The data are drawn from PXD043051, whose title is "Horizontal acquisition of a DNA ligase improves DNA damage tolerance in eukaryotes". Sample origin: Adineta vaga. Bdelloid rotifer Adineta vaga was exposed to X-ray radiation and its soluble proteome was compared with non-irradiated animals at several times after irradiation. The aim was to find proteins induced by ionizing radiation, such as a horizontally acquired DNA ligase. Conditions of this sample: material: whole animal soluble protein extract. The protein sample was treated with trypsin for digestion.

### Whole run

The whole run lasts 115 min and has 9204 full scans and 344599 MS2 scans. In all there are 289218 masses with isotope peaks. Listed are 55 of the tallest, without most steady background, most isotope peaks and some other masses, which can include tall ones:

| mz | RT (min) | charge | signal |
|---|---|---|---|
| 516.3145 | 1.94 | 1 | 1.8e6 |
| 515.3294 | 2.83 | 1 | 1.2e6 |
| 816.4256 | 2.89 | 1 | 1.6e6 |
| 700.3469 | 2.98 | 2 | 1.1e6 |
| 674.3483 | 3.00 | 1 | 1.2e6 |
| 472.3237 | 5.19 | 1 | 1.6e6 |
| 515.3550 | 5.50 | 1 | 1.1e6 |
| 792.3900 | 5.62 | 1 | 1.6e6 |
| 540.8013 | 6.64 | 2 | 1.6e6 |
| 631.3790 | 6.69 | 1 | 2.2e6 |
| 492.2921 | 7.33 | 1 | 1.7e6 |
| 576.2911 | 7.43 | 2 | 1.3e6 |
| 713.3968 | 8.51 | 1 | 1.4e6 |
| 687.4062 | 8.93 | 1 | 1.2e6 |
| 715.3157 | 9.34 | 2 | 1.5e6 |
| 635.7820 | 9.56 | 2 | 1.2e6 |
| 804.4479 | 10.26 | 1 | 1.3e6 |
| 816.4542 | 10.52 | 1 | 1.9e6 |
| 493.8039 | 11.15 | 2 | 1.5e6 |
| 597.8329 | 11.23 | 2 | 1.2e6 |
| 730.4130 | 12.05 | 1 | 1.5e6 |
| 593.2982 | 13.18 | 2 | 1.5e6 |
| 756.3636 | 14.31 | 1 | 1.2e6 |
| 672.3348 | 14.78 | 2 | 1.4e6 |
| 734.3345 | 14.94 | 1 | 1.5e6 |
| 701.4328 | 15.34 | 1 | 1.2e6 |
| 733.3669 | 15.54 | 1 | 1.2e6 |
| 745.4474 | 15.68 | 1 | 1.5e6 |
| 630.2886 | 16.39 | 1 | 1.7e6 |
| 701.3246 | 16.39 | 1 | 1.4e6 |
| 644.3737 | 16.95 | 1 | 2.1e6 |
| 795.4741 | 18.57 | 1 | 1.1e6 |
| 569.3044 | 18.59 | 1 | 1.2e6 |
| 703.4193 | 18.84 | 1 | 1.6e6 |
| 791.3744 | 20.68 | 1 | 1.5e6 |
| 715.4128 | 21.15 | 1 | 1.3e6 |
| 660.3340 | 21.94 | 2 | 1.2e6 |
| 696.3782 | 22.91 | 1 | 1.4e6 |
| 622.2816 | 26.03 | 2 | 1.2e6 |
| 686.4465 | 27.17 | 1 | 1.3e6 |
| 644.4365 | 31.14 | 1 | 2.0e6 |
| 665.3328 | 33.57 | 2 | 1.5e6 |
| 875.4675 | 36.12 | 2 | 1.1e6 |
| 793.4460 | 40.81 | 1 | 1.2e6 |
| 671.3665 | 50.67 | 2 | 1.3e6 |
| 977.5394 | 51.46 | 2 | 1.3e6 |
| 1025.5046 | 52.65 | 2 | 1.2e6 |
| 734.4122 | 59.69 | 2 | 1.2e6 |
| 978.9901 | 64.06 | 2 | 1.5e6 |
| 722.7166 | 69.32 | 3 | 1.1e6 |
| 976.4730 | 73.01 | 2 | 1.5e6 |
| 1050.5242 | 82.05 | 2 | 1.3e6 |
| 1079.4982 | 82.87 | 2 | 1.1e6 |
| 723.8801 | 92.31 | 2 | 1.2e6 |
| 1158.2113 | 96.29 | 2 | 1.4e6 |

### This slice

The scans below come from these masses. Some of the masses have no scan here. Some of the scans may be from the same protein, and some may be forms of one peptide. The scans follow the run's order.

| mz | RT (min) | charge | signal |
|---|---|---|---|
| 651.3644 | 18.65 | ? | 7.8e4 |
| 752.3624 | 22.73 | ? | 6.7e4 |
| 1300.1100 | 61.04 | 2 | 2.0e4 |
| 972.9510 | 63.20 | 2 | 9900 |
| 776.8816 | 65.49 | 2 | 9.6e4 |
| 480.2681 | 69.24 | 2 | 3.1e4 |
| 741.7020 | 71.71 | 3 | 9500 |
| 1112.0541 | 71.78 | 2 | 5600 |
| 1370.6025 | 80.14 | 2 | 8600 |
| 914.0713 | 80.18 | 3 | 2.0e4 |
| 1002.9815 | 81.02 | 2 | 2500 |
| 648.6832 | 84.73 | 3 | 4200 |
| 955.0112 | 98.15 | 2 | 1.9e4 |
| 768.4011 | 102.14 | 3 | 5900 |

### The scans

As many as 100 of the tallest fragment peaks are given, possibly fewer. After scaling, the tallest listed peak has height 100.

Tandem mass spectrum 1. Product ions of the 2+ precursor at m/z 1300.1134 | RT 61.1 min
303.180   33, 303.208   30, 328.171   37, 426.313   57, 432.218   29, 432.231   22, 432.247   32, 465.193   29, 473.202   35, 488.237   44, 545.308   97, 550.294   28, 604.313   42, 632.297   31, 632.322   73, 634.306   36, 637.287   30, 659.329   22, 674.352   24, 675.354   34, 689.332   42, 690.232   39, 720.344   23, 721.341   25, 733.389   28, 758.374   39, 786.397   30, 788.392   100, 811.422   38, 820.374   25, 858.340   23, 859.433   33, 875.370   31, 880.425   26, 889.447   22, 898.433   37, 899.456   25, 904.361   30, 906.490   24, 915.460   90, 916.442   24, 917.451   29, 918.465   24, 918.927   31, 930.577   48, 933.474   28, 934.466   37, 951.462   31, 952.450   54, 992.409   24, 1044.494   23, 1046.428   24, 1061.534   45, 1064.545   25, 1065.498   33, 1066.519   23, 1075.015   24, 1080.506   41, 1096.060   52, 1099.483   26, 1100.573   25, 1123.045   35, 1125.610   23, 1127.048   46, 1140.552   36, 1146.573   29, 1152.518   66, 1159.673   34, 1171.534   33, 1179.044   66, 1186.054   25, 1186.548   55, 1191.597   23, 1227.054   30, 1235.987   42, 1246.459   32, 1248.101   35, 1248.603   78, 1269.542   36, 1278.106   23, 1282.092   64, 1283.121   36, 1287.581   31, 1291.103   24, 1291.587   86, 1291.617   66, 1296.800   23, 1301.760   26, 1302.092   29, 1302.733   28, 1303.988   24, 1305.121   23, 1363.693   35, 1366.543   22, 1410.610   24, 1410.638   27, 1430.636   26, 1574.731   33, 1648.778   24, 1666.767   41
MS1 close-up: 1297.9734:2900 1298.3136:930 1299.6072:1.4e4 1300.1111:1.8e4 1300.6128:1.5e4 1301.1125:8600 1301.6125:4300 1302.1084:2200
Match: KPTDATSGTEKAFDEETVGAEEQR at M+3 [likely, 65%] or none of these [long shot, 35%]
Source protein: Uncharacterized protein (IZO911_LOCUS27557, A0A814V4Z4, Adineta steineri), if the peptide is right
Interpreted peaks:
303.180  y2
432.218  y3
632.297  y5
659.329  b13-NH3++
689.332  y6
758.374  b8
788.392  y7
859.433  b9
889.447  y8
1186.054  y22++
1186.548  y22++ isotope

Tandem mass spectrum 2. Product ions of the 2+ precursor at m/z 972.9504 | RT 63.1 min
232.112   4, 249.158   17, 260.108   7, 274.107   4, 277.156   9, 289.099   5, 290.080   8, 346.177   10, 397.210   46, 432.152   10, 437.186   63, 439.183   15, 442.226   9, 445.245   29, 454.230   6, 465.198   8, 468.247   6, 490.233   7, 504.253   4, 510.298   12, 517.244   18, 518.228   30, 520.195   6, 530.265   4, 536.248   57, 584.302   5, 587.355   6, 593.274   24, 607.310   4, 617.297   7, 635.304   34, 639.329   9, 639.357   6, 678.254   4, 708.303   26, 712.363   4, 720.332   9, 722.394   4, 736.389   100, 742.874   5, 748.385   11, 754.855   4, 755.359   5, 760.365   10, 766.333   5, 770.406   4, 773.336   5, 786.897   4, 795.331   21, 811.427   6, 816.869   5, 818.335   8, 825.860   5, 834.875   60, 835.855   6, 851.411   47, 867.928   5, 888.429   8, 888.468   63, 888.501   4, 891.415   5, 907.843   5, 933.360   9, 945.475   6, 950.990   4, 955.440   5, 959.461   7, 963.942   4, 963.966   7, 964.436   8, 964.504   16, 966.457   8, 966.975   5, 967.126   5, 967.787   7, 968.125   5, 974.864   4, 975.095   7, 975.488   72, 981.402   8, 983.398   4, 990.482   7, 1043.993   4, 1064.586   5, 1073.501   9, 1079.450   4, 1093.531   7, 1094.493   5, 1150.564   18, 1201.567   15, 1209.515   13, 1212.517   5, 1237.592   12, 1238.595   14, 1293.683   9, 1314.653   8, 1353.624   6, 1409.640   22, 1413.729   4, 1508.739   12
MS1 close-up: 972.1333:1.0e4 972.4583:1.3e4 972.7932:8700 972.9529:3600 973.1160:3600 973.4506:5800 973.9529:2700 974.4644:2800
Match: YIC(cam)VGDSGELDPEIYSK [near certain, 99%]
Source protein: Phosphatidate phosphatase APP1 catalytic domain-containing protein (XAT740_LOCUS10820, A0A814DJY2, Adineta ricciae)
Interpreted peaks:
232.112  internal-C(cam)V-CO
249.158  a2
260.108  internal-C(cam)V
277.156  b2
397.210  y3
432.152  internal-C(cam)VGD
437.186  b3
510.298  y4
536.248  b4
593.274  b5
639.329  y5
708.303  b6
736.389  y6
754.855  y14++
755.359  y14++ isotope
795.331  b7
825.860  y15-H2O++
834.875  y15++
851.411  y7
891.415  y16++
963.942  parent-H2O++
964.436  parent-NH3++
964.504  y8
981.402  b9
1093.531  y9
1094.493  b10
1150.564  y10
1209.515  b11
1237.592  y11
1238.595  y11 isotope
1409.640  y13
1508.739  y14

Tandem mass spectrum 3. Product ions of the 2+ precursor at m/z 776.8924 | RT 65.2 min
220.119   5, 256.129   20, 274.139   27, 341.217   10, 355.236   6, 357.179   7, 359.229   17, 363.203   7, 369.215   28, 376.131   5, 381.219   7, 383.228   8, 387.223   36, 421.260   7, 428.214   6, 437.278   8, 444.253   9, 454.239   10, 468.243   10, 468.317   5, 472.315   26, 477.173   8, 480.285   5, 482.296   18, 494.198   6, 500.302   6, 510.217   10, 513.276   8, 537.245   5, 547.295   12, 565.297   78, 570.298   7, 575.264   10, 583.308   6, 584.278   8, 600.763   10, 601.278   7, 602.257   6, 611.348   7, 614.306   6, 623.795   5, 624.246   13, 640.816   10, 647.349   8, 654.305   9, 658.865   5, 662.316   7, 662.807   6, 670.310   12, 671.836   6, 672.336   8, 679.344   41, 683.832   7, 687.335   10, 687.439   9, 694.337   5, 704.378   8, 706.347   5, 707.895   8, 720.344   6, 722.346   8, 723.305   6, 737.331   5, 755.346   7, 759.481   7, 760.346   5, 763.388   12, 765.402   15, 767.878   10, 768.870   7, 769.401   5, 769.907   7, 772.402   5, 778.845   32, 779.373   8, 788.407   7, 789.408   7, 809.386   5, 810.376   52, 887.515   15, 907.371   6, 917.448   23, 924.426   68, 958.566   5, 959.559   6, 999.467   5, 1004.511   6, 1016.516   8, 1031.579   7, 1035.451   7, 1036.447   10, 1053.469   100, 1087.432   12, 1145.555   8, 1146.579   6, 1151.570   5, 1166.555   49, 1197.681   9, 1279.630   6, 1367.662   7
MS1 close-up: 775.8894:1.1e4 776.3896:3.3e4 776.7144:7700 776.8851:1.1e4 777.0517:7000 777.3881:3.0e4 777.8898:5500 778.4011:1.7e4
Match: VSSIIETDEETTTK [likely, 75%] or none of these [long shot, 25%]
Source protein: Uncharacterized protein (IZO911_LOCUS27557, A0A814V4Z4, Adineta steineri), if the peptide is right
Interpreted peaks:
256.129  b3-H2O
274.139  b3
359.229  a4
369.215  b4-H2O
387.223  b4
472.315  a5
482.296  b5-H2O
500.302  b5
575.264  y10-NH3++
611.348  b6-H2O
683.832  y12++
767.878  parent-H2O++
924.426  y8
1035.451  y9-H2O
1036.447  y9-NH3
1053.469  y9
1166.555  y10
1279.630  y11

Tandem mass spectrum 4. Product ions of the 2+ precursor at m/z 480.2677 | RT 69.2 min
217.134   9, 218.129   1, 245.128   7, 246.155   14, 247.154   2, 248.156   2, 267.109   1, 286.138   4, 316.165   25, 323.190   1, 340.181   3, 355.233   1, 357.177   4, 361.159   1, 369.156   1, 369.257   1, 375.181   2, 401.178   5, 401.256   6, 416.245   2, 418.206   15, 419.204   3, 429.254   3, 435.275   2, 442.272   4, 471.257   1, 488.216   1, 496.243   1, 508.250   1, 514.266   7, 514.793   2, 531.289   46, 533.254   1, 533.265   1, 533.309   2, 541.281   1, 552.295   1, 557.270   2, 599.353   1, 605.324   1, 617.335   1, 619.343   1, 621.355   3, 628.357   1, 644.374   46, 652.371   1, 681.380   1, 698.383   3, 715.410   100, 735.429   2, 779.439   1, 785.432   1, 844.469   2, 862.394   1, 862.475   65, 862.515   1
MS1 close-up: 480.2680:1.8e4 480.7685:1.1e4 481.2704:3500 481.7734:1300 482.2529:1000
Match: PFAILENR [near certain, 99%]
Source protein: Uncharacterized protein (IZO911_LOCUS27557, A0A814V4Z4, Adineta steineri)
Interpreted peaks:
217.134  a2
245.128  b2
316.165  b3
357.177  internal-LEN
401.178  y3-NH3
401.256  a4
418.206  y3
429.254  b4
471.257  parent-H2O++
514.266  y4-NH3
531.289  y4
644.374  y5
698.383  y6-NH3
715.410  y6
785.432  b7
844.469  y7-H2O
862.475  y7

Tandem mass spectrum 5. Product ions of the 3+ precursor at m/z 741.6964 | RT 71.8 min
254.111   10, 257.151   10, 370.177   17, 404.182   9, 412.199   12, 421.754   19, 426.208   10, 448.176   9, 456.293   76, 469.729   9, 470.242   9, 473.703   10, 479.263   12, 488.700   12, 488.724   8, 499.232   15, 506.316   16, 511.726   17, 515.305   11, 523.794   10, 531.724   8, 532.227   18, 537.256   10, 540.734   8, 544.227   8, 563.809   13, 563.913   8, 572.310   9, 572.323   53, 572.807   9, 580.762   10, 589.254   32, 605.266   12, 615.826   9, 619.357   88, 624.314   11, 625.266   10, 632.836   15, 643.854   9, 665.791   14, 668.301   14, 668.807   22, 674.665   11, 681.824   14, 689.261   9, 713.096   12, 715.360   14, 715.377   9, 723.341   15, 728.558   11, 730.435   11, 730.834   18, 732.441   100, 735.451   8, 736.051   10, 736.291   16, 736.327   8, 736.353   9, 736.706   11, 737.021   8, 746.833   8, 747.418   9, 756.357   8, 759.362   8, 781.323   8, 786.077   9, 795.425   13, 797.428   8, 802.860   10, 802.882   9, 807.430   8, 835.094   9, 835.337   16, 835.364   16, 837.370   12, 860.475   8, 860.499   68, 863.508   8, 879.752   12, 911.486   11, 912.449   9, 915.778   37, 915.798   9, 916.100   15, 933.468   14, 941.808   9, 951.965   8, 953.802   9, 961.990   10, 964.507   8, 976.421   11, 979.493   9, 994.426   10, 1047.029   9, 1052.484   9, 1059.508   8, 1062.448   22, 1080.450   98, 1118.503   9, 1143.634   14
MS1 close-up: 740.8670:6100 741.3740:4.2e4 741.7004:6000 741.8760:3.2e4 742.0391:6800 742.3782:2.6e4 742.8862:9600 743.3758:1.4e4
Match: C(cam)QFHYVSASPWQLYPALR [near certain, 99%]
Source protein: Phosphatidate phosphatase APP1 catalytic domain-containing protein (XAT740_LOCUS10820, A0A814DJY2, Adineta ricciae)
Interpreted peaks:
412.199  internal-PWQ
456.293  y4
488.700  b8-NH3++
499.232  internal-SPWQ
523.794  y8++
531.724  b9-H2O++
532.227  b9-NH3++
540.734  b9++
563.809  y9-NH3++
572.323  y9++
589.254  b10++
615.826  y10++
619.357  y5
732.441  y6
736.291  b5
802.860  b13++
835.364  b6
860.499  y7
1062.448  b9-H2O
1080.450  b9
1143.634  y9

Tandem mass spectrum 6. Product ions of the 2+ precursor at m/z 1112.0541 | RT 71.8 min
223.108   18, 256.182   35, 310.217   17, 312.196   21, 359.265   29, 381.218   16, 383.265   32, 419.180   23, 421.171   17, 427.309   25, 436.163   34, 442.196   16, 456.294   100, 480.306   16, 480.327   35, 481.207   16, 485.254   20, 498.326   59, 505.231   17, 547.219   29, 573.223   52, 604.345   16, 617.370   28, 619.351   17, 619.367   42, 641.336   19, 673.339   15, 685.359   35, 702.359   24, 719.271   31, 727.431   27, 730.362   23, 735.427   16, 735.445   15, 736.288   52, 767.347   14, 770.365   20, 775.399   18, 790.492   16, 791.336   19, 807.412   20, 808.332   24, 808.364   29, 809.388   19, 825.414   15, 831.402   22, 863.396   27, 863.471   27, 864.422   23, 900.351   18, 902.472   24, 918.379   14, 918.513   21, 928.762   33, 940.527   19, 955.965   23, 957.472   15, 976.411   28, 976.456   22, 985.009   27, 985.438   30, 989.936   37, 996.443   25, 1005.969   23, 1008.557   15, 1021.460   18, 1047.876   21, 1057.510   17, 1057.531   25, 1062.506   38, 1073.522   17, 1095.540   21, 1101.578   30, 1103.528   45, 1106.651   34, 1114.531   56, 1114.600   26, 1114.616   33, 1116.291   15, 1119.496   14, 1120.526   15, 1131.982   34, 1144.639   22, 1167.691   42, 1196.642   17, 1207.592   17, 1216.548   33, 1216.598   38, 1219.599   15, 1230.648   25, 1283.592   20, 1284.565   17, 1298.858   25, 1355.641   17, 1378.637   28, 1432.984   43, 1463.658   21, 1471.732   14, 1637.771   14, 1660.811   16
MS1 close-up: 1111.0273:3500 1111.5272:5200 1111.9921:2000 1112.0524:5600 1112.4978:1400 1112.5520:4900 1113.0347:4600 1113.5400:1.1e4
Same neutral mass as scan 5, in a different charge state and at about the same time. Recurring here: that scan's b5, y4 and y5.
Match: C(cam)QFHYVSASPWQLYPALR [very likely, 90%]
Source protein: Phosphatidate phosphatase APP1 catalytic domain-containing protein (XAT740_LOCUS10820, A0A814DJY2, Adineta ricciae)
Interpreted peaks:
436.163  b3
456.294  y4
573.223  b4
619.351  y5
719.271  b5-NH3
736.288  b5
976.411  b8-NH3
1103.528  parent-NH3++
1230.648  y10

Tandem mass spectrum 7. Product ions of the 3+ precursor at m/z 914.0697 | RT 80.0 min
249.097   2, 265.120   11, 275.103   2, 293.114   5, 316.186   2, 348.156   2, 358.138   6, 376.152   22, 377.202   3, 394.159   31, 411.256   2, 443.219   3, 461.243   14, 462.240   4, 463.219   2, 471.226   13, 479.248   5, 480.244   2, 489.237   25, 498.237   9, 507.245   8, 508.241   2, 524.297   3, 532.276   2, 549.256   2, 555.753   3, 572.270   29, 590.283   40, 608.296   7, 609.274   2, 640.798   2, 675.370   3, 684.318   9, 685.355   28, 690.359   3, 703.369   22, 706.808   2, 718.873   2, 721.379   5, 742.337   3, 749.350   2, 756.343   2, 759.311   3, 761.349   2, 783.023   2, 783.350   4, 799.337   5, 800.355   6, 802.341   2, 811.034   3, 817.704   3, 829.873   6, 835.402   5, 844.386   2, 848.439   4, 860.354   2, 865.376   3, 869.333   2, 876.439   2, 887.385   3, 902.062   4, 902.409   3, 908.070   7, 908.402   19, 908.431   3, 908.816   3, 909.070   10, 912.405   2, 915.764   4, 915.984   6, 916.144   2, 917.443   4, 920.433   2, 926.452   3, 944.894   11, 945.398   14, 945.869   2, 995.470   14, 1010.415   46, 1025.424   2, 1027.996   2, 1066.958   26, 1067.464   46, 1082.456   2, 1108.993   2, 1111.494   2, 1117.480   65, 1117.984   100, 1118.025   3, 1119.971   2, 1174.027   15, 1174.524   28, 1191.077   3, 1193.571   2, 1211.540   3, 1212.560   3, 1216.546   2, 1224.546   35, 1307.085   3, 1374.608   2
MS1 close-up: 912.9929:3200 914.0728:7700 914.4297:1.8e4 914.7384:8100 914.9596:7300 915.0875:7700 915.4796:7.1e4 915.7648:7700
Match: (pyro)-QYTVRLMDDFNYTDPVDGSYTEK [very likely, 90%]
Source protein: a variant or close relative of phosphoglucomutase (alpha-D-glucose-1,6-bisphosphate-dependent) (EDS130_LOCUS29819, A0A816E8N9, Adineta ricciae)
Interpreted peaks:
275.103  b2
348.156  a3
358.138  b3-H2O
376.152  b3
377.202  y3
394.159  internal-YTE
489.237  y9-H2O++
498.237  y9++
555.753  y10++
684.318  y6
756.343  b12-H2O++
799.337  y7
908.070  parent-H2O+++
908.402  parent-NH3+++
995.470  y9
1174.027  y20-H2O++
1174.524  y20-NH3++
1211.540  y11
1224.546  y21-H2O++
1374.608  y12

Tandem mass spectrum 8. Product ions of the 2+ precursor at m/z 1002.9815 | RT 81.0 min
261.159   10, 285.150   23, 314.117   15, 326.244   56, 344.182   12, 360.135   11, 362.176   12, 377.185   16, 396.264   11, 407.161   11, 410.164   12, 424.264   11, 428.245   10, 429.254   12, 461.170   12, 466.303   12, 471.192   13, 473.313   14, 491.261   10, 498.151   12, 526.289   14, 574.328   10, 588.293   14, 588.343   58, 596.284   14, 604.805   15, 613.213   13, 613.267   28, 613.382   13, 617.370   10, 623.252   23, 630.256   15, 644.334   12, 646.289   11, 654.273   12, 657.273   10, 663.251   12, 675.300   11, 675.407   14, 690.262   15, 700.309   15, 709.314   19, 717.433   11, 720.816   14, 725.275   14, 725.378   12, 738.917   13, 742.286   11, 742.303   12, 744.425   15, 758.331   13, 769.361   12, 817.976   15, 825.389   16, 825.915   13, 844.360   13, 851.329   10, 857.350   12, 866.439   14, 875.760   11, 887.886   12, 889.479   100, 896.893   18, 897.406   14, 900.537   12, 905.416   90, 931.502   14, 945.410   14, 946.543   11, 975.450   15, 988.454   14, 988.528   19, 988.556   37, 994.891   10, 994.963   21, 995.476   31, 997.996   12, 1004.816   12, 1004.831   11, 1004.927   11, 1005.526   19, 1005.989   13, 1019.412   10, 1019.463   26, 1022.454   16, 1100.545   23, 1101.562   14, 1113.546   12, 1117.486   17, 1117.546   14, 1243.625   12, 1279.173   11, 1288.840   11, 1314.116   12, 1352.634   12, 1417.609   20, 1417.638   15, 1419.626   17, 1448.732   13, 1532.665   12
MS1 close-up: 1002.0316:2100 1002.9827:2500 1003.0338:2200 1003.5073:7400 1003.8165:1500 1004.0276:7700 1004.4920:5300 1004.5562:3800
Match: VLIFDPDWNPSTDMQAR [likely, 70%] or none of these [long shot, 30%]
Source protein: DNA excision repair protein ERCC-6 (EDS130_LOCUS23290, A0A814YY17, Adineta ricciae), if the peptide is right
Interpreted peaks:
326.244  b3
473.313  b4
588.343  b5
700.309  y12-H2O++
709.314  y12++
887.886  y15-H2O++
896.893  y15++
905.416  y8
1019.463  y9
1100.545  b9
1417.609  y12
1532.665  y13

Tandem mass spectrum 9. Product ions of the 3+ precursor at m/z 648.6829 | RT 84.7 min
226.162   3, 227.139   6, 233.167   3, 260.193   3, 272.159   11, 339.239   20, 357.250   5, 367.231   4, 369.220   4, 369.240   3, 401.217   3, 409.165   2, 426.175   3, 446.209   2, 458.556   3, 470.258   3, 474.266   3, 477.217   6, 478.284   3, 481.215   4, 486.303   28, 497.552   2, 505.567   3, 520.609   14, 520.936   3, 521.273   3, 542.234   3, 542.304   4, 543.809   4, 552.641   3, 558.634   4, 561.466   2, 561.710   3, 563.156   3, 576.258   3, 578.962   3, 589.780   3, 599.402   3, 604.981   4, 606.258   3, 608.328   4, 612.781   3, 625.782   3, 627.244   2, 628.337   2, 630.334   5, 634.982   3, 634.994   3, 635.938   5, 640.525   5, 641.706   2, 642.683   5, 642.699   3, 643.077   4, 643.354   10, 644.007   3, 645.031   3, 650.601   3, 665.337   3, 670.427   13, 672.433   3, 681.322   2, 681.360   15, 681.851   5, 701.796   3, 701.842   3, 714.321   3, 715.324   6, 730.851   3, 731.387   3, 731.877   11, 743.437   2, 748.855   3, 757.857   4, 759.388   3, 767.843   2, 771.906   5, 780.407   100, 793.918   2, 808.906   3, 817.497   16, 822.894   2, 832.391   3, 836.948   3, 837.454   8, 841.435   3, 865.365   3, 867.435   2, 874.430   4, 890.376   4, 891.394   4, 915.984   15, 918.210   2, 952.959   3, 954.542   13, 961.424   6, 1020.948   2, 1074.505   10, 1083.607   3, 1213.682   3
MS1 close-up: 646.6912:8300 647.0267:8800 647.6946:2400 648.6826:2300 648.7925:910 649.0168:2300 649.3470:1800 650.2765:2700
Match: LGTLPTFMEHFAIPITR [near certain, 99%]
Source protein: DNA excision repair protein ERCC-6 (EDS130_LOCUS23290, A0A814YY17, Adineta ricciae)
Interpreted peaks:
272.159  b3
367.231  b4-H2O
477.217  internal-PTFM
486.303  y4
542.304  y9++
606.258  internal-PTFME
642.683  parent-H2O+++
670.427  y6
681.360  y11++
731.877  y12++
771.906  y13-NH3++
780.407  y13++
817.497  y7
836.948  y14++
915.984  y16++
954.542  y8
1083.607  y9

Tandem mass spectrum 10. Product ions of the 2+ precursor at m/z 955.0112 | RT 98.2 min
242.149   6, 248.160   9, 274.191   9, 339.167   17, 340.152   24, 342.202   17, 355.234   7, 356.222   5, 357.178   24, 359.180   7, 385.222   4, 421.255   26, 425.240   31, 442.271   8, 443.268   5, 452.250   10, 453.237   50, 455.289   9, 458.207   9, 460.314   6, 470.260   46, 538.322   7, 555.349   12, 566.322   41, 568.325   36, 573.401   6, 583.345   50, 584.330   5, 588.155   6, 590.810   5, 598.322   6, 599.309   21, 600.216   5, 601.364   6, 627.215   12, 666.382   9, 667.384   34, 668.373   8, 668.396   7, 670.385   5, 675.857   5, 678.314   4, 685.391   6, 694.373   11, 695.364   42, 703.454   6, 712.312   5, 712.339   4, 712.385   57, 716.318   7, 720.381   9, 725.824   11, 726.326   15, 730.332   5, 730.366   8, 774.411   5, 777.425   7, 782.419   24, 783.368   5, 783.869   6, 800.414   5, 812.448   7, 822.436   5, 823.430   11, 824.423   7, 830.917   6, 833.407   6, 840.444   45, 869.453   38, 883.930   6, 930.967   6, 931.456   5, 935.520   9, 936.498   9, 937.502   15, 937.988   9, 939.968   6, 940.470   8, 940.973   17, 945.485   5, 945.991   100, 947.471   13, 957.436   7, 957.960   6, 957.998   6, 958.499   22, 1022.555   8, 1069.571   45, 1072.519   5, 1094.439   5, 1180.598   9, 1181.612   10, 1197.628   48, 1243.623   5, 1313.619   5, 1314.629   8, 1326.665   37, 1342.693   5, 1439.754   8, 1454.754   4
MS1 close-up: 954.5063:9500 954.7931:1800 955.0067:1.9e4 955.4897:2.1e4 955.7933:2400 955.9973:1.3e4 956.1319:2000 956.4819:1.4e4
Match: unknown

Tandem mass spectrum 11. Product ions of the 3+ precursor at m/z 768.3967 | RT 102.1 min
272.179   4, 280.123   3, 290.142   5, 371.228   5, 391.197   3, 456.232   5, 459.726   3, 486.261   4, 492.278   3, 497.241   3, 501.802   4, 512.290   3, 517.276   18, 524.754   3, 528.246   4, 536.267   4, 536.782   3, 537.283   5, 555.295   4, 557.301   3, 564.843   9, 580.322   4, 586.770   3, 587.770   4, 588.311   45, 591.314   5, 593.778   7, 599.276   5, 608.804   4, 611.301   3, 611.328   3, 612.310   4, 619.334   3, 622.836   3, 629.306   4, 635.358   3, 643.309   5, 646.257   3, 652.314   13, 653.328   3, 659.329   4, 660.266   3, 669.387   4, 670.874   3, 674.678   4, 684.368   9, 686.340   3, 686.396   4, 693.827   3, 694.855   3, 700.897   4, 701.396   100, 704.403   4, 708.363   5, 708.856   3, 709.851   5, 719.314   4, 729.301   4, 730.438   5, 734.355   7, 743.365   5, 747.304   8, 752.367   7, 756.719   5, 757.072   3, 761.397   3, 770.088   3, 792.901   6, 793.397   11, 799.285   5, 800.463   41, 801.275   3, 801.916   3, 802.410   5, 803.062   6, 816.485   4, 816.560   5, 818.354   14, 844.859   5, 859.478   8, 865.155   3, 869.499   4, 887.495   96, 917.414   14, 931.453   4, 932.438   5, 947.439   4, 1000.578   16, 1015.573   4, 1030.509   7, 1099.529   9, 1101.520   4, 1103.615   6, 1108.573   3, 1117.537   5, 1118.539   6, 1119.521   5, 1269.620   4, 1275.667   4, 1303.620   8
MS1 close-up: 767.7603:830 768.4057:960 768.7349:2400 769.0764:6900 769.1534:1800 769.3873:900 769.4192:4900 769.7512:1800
Match: EKDGMWAVLSWLSVLANIDR [near certain, 99%]
Source protein: a variant or close relative of phosphoglucomutase (alpha-D-glucose-1,6-bisphosphate-dependent) (EDS130_LOCUS29819, A0A816E8N9, Adineta ricciae)
Interpreted peaks:
290.142  y2
371.228  internal-AVLS
492.278  y9-NH3++
517.276  y4
588.311  y5
643.309  b11-H2O++
652.314  b11++
684.368  y6-NH3
701.396  y6
708.856  b12++
729.301  b6-H2O
743.365  b13-H2O++
747.304  b6
752.367  b13++
792.901  b14-H2O++
793.397  b14-NH3++
800.463  y7
801.916  b14++
802.410  b14++ isotope
818.354  b7
869.499  y8-H2O
887.495  y8
917.414  b8
1000.578  y9
1030.509  b9
1099.529  b10-H2O
1117.537  b10
1118.539  b10 isotope
1303.620  b11

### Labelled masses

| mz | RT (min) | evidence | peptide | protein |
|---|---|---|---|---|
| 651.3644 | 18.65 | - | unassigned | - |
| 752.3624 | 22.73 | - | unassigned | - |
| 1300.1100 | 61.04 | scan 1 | KPTDATSGTEKAFDEETVGAEEQR at M+3 (uncertain) | Uncharacterized protein (A0A814V4Z4), if the peptide is right |
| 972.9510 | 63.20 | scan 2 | YIC(cam)VGDSGELDPEIYSK | Phosphatidate phosphatase APP1 catalytic domain-containing protein (A0A814DJY2) |
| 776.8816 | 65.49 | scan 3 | VSSIIETDEETTTK (uncertain) | Uncharacterized protein (A0A814V4Z4), if the peptide is right |
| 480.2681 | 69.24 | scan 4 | PFAILENR | Uncharacterized protein (A0A814V4Z4) |
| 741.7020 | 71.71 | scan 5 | C(cam)QFHYVSASPWQLYPALR | Phosphatidate phosphatase APP1 catalytic domain-containing protein (A0A814DJY2) |
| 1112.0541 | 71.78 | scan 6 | C(cam)QFHYVSASPWQLYPALR | Phosphatidate phosphatase APP1 catalytic domain-containing protein (A0A814DJY2) |
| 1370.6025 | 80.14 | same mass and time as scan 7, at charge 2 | (pyro)-QYTVRLMDDFNYTDPVDGSYTEK | a variant or close relative of phosphoglucomutase (alpha-D-glucose-1,6-bisphosphate-dependent) (A0A816E8N9) |
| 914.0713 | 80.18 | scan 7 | (pyro)-QYTVRLMDDFNYTDPVDGSYTEK | a variant or close relative of phosphoglucomutase (alpha-D-glucose-1,6-bisphosphate-dependent) (A0A816E8N9) |
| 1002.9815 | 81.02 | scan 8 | VLIFDPDWNPSTDMQAR (uncertain) | DNA excision repair protein ERCC-6 (A0A814YY17), if the peptide is right |
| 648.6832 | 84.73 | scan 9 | LGTLPTFMEHFAIPITR | DNA excision repair protein ERCC-6 (A0A814YY17) |
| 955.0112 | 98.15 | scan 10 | unassigned | - |
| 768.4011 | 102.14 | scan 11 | EKDGMWAVLSWLSVLANIDR | a variant or close relative of phosphoglucomutase (alpha-D-glucose-1,6-bisphosphate-dependent) (A0A816E8N9) |

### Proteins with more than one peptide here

- Scans 2, 5 and 6: 2 peptides of Phosphatidate phosphatase APP1 catalytic domain-containing protein (XAT740_LOCUS10820, A0A814DJY2, Adineta ricciae). These scans cover residues 338-355 and 403-419 of its 484 residues.
- Scans 7 and 11: 2 peptides of phosphoglucomutase (alpha-D-glucose-1,6-bisphosphate-dependent) (EDS130_LOCUS29819, A0A816E8N9, Adineta ricciae) or of its close relatives.